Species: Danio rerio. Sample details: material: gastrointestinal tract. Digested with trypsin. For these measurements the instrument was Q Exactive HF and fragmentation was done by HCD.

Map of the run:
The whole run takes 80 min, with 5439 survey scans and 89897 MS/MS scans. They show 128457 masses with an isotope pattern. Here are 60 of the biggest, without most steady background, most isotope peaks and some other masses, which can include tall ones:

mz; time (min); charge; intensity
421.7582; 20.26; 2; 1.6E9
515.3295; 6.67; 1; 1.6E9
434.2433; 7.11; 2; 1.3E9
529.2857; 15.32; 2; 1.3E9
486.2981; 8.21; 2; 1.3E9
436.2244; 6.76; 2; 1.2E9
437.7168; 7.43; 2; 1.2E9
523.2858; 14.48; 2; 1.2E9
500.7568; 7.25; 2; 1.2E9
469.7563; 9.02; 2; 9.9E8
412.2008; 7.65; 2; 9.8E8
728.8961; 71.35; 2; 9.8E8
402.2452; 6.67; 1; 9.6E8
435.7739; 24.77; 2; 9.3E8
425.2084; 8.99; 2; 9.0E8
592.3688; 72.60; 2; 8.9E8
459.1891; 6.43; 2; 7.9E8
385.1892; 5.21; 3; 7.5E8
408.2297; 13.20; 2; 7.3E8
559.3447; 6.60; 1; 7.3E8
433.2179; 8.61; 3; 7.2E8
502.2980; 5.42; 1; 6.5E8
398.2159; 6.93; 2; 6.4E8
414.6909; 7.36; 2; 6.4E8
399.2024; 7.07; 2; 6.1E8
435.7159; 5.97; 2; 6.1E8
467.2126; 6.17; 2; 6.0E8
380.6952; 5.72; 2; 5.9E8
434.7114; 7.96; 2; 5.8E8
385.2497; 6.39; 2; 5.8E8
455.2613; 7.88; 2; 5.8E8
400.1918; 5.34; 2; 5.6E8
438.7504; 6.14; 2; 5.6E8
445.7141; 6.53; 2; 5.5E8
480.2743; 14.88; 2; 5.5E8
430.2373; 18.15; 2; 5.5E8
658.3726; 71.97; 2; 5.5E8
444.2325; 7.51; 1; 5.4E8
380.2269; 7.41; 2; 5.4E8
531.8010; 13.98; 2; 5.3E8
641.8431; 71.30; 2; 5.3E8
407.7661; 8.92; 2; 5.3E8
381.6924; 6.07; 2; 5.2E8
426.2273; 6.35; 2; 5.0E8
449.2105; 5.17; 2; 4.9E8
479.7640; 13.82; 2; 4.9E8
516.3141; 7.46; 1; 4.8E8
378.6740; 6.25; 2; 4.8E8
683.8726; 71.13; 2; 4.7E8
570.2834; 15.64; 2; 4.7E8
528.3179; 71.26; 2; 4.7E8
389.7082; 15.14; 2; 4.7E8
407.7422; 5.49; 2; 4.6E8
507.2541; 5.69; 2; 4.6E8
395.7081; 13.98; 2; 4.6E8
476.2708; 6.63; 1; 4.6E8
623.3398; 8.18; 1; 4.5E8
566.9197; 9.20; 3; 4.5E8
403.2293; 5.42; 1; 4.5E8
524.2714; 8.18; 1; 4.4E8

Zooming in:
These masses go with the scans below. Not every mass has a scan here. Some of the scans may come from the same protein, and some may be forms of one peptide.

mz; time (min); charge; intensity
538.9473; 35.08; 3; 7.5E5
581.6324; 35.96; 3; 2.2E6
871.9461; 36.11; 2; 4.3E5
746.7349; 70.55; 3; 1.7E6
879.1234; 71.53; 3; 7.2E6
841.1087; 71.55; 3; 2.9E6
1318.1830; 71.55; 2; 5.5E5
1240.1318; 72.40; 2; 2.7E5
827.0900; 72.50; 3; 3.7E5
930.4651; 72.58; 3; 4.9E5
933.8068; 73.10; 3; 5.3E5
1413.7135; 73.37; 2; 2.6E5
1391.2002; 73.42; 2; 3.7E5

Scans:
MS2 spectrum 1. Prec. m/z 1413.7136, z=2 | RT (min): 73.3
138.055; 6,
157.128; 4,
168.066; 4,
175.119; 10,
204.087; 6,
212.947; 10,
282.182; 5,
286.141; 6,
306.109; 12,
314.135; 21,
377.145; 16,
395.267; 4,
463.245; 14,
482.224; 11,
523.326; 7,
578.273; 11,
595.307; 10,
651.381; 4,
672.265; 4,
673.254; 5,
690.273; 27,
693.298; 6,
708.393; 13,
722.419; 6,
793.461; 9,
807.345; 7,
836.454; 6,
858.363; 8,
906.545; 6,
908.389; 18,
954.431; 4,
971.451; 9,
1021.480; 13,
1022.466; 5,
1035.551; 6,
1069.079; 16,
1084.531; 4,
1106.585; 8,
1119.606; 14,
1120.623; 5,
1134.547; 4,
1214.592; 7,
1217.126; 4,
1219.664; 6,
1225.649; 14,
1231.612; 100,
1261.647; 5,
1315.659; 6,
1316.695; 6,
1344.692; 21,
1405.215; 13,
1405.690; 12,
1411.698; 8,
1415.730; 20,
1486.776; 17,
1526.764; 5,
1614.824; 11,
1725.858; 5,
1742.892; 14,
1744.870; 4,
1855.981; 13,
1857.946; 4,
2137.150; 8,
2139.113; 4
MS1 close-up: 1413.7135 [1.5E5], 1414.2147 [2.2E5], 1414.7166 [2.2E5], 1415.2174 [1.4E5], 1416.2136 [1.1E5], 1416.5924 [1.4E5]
Fragment assignments: 1231.612 (y10+), 690.273 (b6+), 314.135 (internal PDT), 1344.692 (y11+), 1415.730 (y12+), 908.389 (y7+), 1486.776 (y13+), 377.145 (b3+), 1069.079 (y19++), 1742.892 (y15+), 1225.649 (y22++), 463.245 (y3+), 1119.606 (y20++), 1405.215 (precursor-NH3++), 1021.480 (y8+), 1855.981 (y16+), 306.109 (b2+), 482.224 (internal PDTPA), 578.273 (y4+), 1614.824 (y14+), 595.307 (internal PDTPAL), 175.119 (y1+), 971.451 (b9+), 1411.698 (b13+), 858.363 (b8+), 2137.150 (y19+), 807.345 (y6+), 523.326 (internal PALLQ), 1214.592 (y10-NH3+), 693.298 (y5+), 282.182 (internal PAL), 673.254 (b6-NH3+), 1725.858 (y15-NH3+), 1084.531 (b10+), 1217.126 (y22-NH3++), 672.265 (b6-H2O+), 651.381 (internal PALLQQ), 1134.547 (y9+), 954.431 (b9-NH3+), 395.267 (internal PALL)
Ranking:
1. (+27.99)-YNAPDTPALLQQAALPLLTNDDC(+57.02)KR, 85%
2. anything else, 15%

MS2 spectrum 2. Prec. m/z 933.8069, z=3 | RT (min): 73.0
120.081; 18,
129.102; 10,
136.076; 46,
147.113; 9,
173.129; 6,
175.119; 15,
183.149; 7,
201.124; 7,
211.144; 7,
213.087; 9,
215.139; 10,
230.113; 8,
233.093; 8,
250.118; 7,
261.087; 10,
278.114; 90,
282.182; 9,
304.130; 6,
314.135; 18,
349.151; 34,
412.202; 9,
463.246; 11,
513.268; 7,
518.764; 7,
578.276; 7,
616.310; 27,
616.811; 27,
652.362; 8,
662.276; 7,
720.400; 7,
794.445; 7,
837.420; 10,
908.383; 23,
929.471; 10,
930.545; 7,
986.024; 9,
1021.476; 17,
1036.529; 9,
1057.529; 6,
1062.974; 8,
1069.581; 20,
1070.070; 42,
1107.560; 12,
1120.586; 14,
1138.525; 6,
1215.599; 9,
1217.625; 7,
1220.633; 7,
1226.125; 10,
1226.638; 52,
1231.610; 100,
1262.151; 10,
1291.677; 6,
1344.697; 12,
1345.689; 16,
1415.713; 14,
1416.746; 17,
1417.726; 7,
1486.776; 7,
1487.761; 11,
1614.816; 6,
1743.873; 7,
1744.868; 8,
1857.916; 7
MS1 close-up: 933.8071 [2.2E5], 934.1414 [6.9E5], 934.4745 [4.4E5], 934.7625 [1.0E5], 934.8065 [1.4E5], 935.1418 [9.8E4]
Relative to scan 1, the neutral mass is about 27.01 Da lighter. Shared peaks include scan 1's y3+, y4+, y7+, y8+, y10+, y11+, y13+ and y14+.
Fragment assignments: 1231.610 (y10+), 278.114 (b2+), 136.076 (imm Y), 349.151 (b3+), 616.310 (y10++), 616.811 (y10++ isotope), 908.383 (y7+), 1069.581 (y19++), 314.135 (internal PDT), 1021.476 (y8+), 1345.689 (y11+ isotope), 175.119 (y1+), 1344.697 (y11+), 463.246 (y3+), 215.139 (internal LT), 261.087 (b2-NH3+), 1226.125 (y22++), 213.087 (internal PD), 282.182 (internal PAL), 1744.868 (y15+ isotope), 1486.776 (y13+), 578.276 (y4+), 662.276 (b6+), 211.144 (internal LP), 183.149 (internal LP-CO), 250.118 (a2+), 1217.625 (y22-NH3++), 1743.873 (y15+), 1614.816 (y14+)
Ranking:
1. YNAPDTPALLQ(+0.98)QAALPLLTNDDC(+57.02)KR, 75%
2. YNAPDTPALLQQ(+0.98)AALPLLTNDDC(+57.02)KR, 20%

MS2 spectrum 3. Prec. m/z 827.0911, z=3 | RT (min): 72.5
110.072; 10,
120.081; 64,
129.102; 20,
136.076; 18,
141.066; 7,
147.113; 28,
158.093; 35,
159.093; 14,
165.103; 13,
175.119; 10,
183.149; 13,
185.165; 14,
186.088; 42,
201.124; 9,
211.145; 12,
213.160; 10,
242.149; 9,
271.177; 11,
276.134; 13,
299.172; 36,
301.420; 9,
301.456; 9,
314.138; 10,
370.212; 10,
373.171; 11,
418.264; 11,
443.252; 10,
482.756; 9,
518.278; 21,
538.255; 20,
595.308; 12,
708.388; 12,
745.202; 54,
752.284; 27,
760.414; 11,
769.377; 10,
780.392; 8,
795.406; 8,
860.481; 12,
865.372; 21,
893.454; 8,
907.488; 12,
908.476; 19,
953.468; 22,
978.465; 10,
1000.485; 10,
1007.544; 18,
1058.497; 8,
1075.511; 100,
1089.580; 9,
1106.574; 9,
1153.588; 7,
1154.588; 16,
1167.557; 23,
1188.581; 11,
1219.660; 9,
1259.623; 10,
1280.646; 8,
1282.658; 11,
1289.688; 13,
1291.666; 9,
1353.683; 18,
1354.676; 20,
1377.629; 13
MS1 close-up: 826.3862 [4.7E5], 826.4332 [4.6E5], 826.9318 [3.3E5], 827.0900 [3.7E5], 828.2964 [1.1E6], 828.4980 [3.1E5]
Fragment assignments: 1075.511 (y9+), 186.088 (b2+), 158.093 (a2+), 147.113 (y1+), 752.284 (y6+), 865.372 (y7+), 129.102 (y1-H2O+), 538.255 (y9++), 595.308 (internal PDTPAL), 1188.581 (y10+), 978.465 (y8+), 1259.623 (y11+), 1291.666 (b13+), 780.392 (b8+), 1058.497 (y9-NH3+)
Ranking:
1. NAPDTPALLQQAALPLLTNDDC(+57.02)K, 90%

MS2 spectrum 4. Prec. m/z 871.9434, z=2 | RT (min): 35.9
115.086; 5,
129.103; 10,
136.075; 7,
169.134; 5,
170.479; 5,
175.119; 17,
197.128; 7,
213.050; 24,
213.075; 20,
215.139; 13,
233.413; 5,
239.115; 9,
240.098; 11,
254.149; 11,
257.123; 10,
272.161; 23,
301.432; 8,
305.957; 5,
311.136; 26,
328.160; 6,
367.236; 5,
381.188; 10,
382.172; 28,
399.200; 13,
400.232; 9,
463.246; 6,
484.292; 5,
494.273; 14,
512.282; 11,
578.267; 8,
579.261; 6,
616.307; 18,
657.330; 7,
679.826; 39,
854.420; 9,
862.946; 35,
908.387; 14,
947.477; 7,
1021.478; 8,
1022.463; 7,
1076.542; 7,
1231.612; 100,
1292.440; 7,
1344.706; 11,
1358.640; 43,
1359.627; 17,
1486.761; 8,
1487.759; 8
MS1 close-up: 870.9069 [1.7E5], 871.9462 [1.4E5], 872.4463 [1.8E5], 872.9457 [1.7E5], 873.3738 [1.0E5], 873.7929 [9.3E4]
Relative to scan 1, this peptide measures about 1083.54 Da lighter. Recurring here: scan 1's y1+, y3+, y4+, y7+, y8+, y10+, y11+ and y13+. Moved by the same mass: that scan's b13+ to 328.160 (b3+ here).
Fragment assignments: 1231.612 (y10+), 862.946 (precursor-H2O++), 382.172 (b4-NH3+), 311.136 (b3-NH3+), 616.307 (y10++), 175.119 (y1+), 494.273 (b5-H2O+), 908.387 (y7+), 215.139 (internal LT), 399.200 (b4+), 1344.706 (y11+), 512.282 (b5+), 240.098 (b2-NH3+), 381.188 (b4-H2O+), 257.123 (b2+), 239.115 (b2-H2O+), 1487.759 (y13+ isotope), 578.267 (y4+), 1021.478 (y8+), 1486.761 (y13+), 197.128 (internal LT-H2O), 463.246 (y3+), 328.160 (b3+)
Ranking:
1. QQAALPLLTNDDC(+57.02)KR, 99%

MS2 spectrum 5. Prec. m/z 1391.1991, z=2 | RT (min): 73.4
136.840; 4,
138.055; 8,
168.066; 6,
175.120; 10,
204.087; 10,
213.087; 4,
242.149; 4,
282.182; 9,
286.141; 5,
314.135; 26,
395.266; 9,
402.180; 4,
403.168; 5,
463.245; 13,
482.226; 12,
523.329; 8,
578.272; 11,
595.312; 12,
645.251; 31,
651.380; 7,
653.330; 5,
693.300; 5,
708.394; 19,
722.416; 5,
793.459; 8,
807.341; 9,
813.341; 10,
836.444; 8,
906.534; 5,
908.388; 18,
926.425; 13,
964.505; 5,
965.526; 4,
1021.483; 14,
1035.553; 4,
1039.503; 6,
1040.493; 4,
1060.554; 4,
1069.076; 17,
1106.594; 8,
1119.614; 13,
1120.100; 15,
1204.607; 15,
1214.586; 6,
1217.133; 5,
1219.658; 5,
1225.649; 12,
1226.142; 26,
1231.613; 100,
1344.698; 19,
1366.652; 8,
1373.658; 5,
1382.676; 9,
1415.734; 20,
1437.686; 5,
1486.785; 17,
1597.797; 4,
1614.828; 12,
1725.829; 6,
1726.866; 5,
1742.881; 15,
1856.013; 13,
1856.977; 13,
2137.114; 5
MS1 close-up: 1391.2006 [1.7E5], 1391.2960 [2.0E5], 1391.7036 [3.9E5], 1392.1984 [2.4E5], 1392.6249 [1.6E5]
Compared with scan 1, the neutral mass is about 45.03 Da lighter. Shared peaks include that scan's y11+, y12+, y13+, y14+, y15+, y19++, y20++ and y22++. Moved by the same mass: that scan's b6+ to 645.251, b8+ to 813.341, b9+ to 926.425, b10+ to 1039.503, b13+ to 1366.652.
Fragment assignments: 1231.613 (y10+), 645.251 (b6+), 314.135 (internal PDT), 1226.142 (y22++ isotope), 1415.734 (y12+), 1344.698 (y11+), 908.388 (y7+), 1486.785 (y13+), 1069.076 (y19++), 1742.881 (y15+), 1021.483 (y8+), 1856.013 (b18-H2O+), 1119.614 (y20++), 463.245 (y3+), 926.425 (b9+), 1856.977 (b18-NH3+), 1614.828 (y14+), 1225.649 (y22++), 482.226 (internal PDTPA), 595.312 (internal PDTPAL), 578.272 (y4+), 175.120 (y1+), 813.341 (b8+), 1382.676 (precursor-NH3++), 282.182 (internal PAL), 807.341 (y6+), 395.266 (internal PALL), 1366.652 (b13+), 651.380 (internal PALLQQ), 1214.586 (y10-NH3+), 1039.503 (b10+), 693.300 (y5+), 1437.686 (b14+), 1217.133 (y22-NH3++), 1597.797 (y14-NH3+), 242.149 (internal LQ), 213.087 (internal PD), 1060.554 (y19-NH3++)
Ranking:
1. YN(-17.03)APDTPALLQQAALPLLTNDDC(+57.02)KR, 70%
2. anything else, 30%

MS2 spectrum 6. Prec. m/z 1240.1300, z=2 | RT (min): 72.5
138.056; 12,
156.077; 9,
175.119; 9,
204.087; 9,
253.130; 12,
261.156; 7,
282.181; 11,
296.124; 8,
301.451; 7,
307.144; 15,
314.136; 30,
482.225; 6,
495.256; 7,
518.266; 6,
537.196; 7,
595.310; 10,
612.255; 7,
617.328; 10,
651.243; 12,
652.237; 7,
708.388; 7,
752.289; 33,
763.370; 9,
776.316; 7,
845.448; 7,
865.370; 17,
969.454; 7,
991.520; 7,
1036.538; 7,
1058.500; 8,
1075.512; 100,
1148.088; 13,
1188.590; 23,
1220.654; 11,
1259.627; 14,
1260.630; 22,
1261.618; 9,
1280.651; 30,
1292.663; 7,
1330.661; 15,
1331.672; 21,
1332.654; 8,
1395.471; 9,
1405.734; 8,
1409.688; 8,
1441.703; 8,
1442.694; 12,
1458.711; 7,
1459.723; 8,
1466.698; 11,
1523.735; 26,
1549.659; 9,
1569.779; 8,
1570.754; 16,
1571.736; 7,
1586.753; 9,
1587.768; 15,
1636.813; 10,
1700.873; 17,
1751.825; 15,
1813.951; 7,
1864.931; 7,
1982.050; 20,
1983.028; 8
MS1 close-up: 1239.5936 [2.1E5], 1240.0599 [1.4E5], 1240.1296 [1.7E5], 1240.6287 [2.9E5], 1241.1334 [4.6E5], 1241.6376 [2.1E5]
Same neutral mass as scan 3, at another charge and at about the same time. Recurring here: scan 3's y6+, y7+, y9+, y10+ and y11+.
Fragment assignments: 1075.512 (y9+), 752.289 (y6+), 314.136 (internal PDT), 1188.590 (y10+), 1331.672 (y12+ isotope), 865.370 (y7+), 307.144 (y2+), 1330.661 (y12+), 1587.768 (y14+ isotope), 1259.627 (y11+), 1442.694 (y13-NH3+ isotope), 651.243 (y5+), 282.181 (internal PAL), 595.310 (internal PDTPAL), 1586.753 (y14+), 763.370 (b8-NH3+), 1569.779 (y14-NH3+), 1459.723 (y13+ isotope), 296.124 (internal PDT-H2O), 1058.500 (y9-NH3+), 1441.703 (y13-NH3+), 537.196 (y4+), 1458.711 (y13+), 482.225 (internal PDTPA)
Ranking:
1. NAPDTPALLQQAALPLLTNDDC(+57.02)K, 99%

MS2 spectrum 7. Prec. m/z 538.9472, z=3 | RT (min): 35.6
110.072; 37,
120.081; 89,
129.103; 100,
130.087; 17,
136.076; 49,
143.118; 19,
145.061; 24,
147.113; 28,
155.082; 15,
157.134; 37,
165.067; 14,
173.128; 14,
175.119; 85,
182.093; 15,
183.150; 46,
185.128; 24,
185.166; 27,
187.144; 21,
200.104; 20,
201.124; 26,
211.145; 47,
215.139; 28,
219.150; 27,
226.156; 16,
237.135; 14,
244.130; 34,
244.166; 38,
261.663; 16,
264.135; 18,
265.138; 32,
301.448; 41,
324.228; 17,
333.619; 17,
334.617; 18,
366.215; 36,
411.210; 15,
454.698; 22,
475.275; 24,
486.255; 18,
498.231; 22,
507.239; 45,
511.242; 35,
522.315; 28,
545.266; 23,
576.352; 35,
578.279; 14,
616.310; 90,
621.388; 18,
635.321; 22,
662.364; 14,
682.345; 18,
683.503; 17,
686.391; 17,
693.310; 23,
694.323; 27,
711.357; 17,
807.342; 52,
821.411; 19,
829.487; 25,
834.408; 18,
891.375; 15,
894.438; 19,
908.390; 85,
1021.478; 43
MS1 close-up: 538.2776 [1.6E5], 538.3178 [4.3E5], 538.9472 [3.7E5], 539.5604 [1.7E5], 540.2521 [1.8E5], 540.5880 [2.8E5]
Compared with scan 4, this peptide measures about 128.05 Da lighter. Recurring here: that scan's y1+, y4+, y7+, y8+ and y10++. Shifted by that mass: scan 4's b3+ to 200.104 (b2+ here).
Fragment assignments: 616.310 (y10++), 175.119 (y1+), 908.390 (y7+), 807.342 (y6+), 1021.478 (y8+), 366.215 (b4-H2O+), 511.242 (y8++), 576.352 (b6-H2O+), 454.698 (y7++), 200.104 (b2+), 324.228 (internal LPL), 182.093 (b2-H2O+), 891.375 (y7-NH3+), 578.279 (y4+)
Ranking:
1. QAALPLLTNDDC(+57.02)KR, 99%

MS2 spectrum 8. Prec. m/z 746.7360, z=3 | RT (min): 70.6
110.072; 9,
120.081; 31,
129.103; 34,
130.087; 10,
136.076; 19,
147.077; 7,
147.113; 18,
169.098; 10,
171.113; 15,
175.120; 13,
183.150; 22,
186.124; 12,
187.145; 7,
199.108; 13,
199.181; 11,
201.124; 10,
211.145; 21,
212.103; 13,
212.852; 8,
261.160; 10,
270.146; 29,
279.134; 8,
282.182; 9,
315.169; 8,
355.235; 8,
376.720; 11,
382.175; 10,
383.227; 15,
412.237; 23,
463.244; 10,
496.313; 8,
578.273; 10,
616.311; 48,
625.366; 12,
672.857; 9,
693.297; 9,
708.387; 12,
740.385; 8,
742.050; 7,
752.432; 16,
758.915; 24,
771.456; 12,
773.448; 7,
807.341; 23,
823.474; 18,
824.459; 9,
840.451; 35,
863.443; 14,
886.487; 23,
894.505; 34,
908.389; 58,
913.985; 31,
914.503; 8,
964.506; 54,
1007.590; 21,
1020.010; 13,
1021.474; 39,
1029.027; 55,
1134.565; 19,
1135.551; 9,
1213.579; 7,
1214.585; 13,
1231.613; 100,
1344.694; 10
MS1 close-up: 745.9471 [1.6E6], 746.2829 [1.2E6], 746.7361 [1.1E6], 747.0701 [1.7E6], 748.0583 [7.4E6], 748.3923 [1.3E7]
Compared with scan 4, this peptide measures about 495.31 Da heavier. Recurring here: that scan's y1+, y3+, y4+, y7+, y8+, y10+, y10++ and y11+. Shifted by that mass: scan 4's b2+ to 752.432 (b7+ here), b3+ to 823.474 (b8+ here), b4+ to 894.505 (b9+ here), b5+ to 1007.590 (b10+ here).
Fragment assignments: 1231.613 (y10+), 908.389 (y7+), 616.311 (y10++), 1021.474 (y8+), 894.505 (b9+), 270.146 (b3+), 807.341 (y6+), 183.150 (internal LP-CO), 211.145 (internal LP), 1007.590 (b10+), 1134.565 (y9+), 823.474 (b8+), 752.432 (b7+), 383.227 (b4+), 171.113 (a2+), 863.443 (y15-NH3++), 175.120 (y1+), 199.108 (b2+), 1214.585 (y10-NH3+), 1344.694 (y11+), 463.244 (y3+), 578.273 (y4+), 169.098 (internal PA), 282.182 (internal PAL), 672.857 (y11++), 693.297 (y5+), 355.235 (a4+), 496.313 (b5+)
Ranking:
1. TPALLQQAALPLLTNDDC(+57.02)KR, 99%

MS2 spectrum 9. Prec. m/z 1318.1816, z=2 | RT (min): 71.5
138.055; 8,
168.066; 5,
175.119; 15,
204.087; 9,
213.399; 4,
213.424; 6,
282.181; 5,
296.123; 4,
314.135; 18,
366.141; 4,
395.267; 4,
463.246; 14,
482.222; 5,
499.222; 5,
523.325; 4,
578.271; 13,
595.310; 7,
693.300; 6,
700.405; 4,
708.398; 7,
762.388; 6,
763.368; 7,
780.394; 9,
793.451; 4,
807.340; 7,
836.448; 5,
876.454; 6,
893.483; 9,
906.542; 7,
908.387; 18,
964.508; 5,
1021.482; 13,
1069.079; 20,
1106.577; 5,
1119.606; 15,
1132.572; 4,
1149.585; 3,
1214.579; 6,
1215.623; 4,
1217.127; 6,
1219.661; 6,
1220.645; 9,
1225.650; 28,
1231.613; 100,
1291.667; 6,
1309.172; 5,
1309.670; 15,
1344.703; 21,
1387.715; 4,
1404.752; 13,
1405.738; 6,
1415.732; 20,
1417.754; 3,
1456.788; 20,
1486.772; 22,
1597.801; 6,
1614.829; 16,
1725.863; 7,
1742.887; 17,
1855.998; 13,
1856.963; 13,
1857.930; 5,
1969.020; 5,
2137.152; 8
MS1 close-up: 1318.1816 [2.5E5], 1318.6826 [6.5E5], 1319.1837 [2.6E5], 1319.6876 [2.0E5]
Relative to scan 3, this peptide measures about 156.10 Da heavier. Shared peaks include scan 3's b8+ and b13+. Shifted by that mass: scan 3's y6+ to 908.387 (y7+ here), y7+ to 1021.482 (y8+ here), y9+ to 1231.613 (y10+ here), y10+ to 1344.703 (y11+ here), y11+ to 1415.732 (y12+ here).
Fragment assignments: 1231.613 (y10+), 1225.650 (y22++), 1486.772 (y13+), 1344.703 (y11+), 1415.732 (y12+), 1069.079 (y19++), 908.387 (y7+), 314.135 (internal PDT), 1742.887 (y15+), 1614.829 (y14+), 175.119 (y1+), 1119.606 (y20++), 1309.670 (precursor-NH3++), 463.246 (y3+), 1021.482 (y8+), 1404.752 (b14+), 1855.998 (y16+), 578.271 (y4+), 780.394 (b8+), 893.483 (b9+), 1220.645 (b12+), 2137.152 (y19+), 763.368 (b8-NH3+), 1725.863 (y15-NH3+), 807.340 (y6+), 595.310 (internal PDTPAL), 1291.667 (b13+), 876.454 (b9-NH3+), 693.300 (y5+), 762.388 (b8-H2O+), 1214.579 (y10-NH3+), 1597.801 (y14-NH3+), 1217.127 (y22-NH3++), 1309.172 (precursor-H2O++), 499.222 (b5+), 1969.020 (y17+), 482.222 (internal PDTPA), 282.181 (internal PAL), 1387.715 (b14-NH3+), 523.325 (internal PALLQ), 1132.572 (b11-NH3+), 296.123 (internal PDT-H2O), 395.267 (internal PALL), 1149.585 (b11+)
Ranking:
1. NAPDTPALLQQAALPLLTNDDC(+57.02)KR, 99%

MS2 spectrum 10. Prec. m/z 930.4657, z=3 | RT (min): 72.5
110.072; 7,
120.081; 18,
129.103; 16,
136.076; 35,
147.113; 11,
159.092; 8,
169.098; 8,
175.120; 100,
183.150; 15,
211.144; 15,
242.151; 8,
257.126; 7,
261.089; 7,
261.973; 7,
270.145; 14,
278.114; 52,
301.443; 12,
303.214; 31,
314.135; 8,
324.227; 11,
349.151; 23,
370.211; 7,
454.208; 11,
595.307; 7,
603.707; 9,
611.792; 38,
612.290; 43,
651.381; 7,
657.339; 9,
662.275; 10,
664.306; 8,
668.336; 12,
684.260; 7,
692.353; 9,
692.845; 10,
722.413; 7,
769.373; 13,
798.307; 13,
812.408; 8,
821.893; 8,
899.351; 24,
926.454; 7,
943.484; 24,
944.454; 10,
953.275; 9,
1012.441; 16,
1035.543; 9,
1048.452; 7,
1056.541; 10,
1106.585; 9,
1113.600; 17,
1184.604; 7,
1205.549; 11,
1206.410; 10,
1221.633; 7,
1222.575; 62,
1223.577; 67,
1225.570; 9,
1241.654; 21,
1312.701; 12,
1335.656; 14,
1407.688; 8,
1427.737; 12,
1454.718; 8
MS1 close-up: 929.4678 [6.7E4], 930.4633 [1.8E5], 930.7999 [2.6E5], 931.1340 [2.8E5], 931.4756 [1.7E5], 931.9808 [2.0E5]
Fragment assignments: 175.120 (y1+), 1223.577 (y10+ isotope), 1222.575 (y10+), 278.114 (b2+), 612.290 (y10++ isotope), 611.792 (y10++), 136.076 (imm Y), 303.214 (y2+), 899.351 (y7+), 349.151 (b3+), 1012.441 (y8+), 211.144 (internal LP), 183.150 (internal LP-CO), 270.145 (internal TPA), 1335.656 (y11+), 798.307 (y6+), 668.336 (y11++), 1205.549 (y10-NH3+), 324.227 (internal LPL), 454.208 (y3+), 1056.541 (b10+), 662.275 (b6+), 1106.585 (y20-NH3++), 242.151 (internal LQ), 314.135 (internal PDT), 169.098 (internal AP), 1454.718 (b14+), 261.089 (b2-NH3+), 684.260 (y5+), 595.307 (internal PDTPAL), 1184.604 (b11+), 257.126 (internal QQ), 651.381 (internal PALLQQ), 370.211 (internal LQQ)
Ranking:
1. YNAPDTPALLQQAALPLLTNDDC(+47.98)KR, 90%

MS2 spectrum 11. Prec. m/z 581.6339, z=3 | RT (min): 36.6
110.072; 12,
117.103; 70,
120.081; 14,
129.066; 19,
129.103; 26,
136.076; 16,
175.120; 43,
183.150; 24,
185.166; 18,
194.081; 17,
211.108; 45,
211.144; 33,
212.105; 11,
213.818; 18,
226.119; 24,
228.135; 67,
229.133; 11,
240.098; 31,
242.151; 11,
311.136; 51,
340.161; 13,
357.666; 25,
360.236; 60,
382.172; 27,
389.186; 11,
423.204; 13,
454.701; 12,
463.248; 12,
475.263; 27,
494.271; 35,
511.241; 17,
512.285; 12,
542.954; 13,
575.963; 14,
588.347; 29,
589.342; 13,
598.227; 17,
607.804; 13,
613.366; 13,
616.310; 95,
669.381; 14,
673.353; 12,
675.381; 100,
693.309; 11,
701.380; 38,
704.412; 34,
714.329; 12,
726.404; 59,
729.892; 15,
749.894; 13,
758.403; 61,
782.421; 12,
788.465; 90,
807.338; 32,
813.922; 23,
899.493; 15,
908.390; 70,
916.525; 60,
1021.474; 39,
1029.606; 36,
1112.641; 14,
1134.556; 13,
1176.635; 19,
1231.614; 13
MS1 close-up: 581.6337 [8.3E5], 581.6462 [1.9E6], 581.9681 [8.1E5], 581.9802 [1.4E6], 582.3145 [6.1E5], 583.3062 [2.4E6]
Same neutral mass as scan 4, in a different charge state. Shared peaks include that scan's b5+, y1+, y3+, y7+, y8+, y10+ and y10++.
Fragment assignments: 616.310 (y10++), 908.390 (y7+), 311.136 (b3-NH3+), 175.120 (y1+), 1021.474 (y8+), 494.271 (b5-H2O+), 704.412 (b7-H2O+), 807.338 (y6+), 240.098 (b2-NH3+), 382.172 (b4-NH3+), 511.241 (y8++), 575.963 (precursor-NH3+++), 1134.556 (y9+), 607.804 (y10-NH3++), 1231.614 (y10+), 454.701 (y7++), 463.248 (y3+), 512.285 (b5+), 693.309 (y5+), 229.133 (a2+)
Ranking:
1. QQAALPLLTNDDC(+57.02)KR, 99%

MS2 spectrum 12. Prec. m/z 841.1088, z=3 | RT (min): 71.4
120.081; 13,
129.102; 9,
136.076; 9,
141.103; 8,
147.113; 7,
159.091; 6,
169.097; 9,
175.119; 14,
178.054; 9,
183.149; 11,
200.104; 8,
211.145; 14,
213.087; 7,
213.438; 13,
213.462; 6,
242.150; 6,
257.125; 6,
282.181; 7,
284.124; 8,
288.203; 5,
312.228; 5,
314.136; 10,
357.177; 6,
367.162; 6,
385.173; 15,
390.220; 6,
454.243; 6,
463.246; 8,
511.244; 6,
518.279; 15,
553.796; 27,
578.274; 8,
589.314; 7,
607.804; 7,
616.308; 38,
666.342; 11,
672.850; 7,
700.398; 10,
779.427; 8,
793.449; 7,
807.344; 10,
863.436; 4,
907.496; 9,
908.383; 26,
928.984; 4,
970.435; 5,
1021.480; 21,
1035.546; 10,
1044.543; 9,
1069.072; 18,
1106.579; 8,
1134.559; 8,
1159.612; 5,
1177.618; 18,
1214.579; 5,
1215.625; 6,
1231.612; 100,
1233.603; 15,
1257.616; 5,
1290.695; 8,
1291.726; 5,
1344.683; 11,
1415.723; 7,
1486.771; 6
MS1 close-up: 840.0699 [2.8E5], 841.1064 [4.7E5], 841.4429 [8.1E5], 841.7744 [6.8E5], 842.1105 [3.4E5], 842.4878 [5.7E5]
Relative to scan 9, the neutral mass is about 114.04 Da lighter. The two peak together, so the shorter may have broken off the longer in the ion source. Recurring here: that scan's y6+, y7+, y8+, y10+, y11+, y12+, y13+ and y19++. Shifted by that mass: that scan's b5+ to 385.173 (b4+ here), b8+ to 666.342 (b7+ here), b9+ to 779.427 (b8+ here), b11+ to 1035.546 (b10+ here), b12+ to 1106.579 (b11+ here).
Fragment assignments: 1231.612 (y10+), 616.308 (y10++), 908.383 (y7+), 1021.480 (y8+), 1069.072 (y19++), 1177.618 (b12+), 385.173 (b4+), 211.145 (internal LP), 175.119 (y1+), 666.342 (b7+), 1344.683 (y11+), 183.149 (internal LP-CO), 1035.546 (b10+), 314.136 (internal PDT), 807.344 (y6+), 907.496 (b9+), 169.097 (b2+), 578.274 (y4+), 779.427 (b8+), 284.124 (b3+), 1106.579 (b11+), 200.104 (internal QA), 1290.695 (b13+), 1134.559 (y9+), 141.103 (a2+), 463.246 (y3+), 213.087 (internal PD), 672.850 (y11++), 607.804 (y10-NH3++), 282.181 (internal PAL), 1415.723 (y12+), 257.125 (internal QQ), 367.162 (b4-H2O+), 357.177 (a4+), 511.244 (y8++), 242.150 (internal LQ), 1486.771 (y13+), 1159.612 (b12-H2O+), 1214.579 (y10-NH3+), 863.436 (y15-NH3++)
Ranking:
1. APDTPALLQQAALPLLTNDDC(+57.02)KR, 90%
2. PADTPALLQQAALPLLTNDDC(+57.02)KR, 5%

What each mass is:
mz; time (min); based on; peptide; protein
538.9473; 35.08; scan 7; QAALPLLTNDDC(+57.02)KR; ctrb.1
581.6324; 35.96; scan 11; QQAALPLLTNDDC(+57.02)KR; ctrb.1
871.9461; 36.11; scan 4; QQAALPLLTNDDC(+57.02)KR; ctrb.1
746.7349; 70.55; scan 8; TPALLQQAALPLLTNDDC(+57.02)KR; ctrb.1
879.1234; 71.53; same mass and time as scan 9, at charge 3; NAPDTPALLQQAALPLLTNDDC(+57.02)KR; ctrb.1
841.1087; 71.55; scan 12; APDTPALLQQAALPLLTNDDC(+57.02)KR; ctrb.1
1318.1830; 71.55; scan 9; NAPDTPALLQQAALPLLTNDDC(+57.02)KR; ctrb.1
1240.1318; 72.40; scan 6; NAPDTPALLQQAALPLLTNDDC(+57.02)K; ctrb.1
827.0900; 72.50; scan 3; NAPDTPALLQQAALPLLTNDDC(+57.02)K; ctrb.1
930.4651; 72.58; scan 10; YNAPDTPALLQQAALPLLTNDDC(+47.98)KR; ctrb.1
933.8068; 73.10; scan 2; YNAPDTPALLQ(+0.98)QAALPLLTNDDC(+57.02)KR (site uncertain); ctrb.1
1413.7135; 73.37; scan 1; (+27.99)-YNAPDTPALLQQAALPLLTNDDC(+57.02)KR; ctrb.1
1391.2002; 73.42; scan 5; YN(-17.03)APDTPALLQQAALPLLTNDDC(+57.02)KR (uncertain); ctrb.1, if the peptide is right

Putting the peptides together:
- Scans 1, 2, 3, 4, 6, 7, 8, 9, 10, 11 and 12: 7 peptides of chymotrypsin (ctrb.1, Q7SX97). These scans cover residues 164-188 of its 263 residues. Scan 5 may belong here too.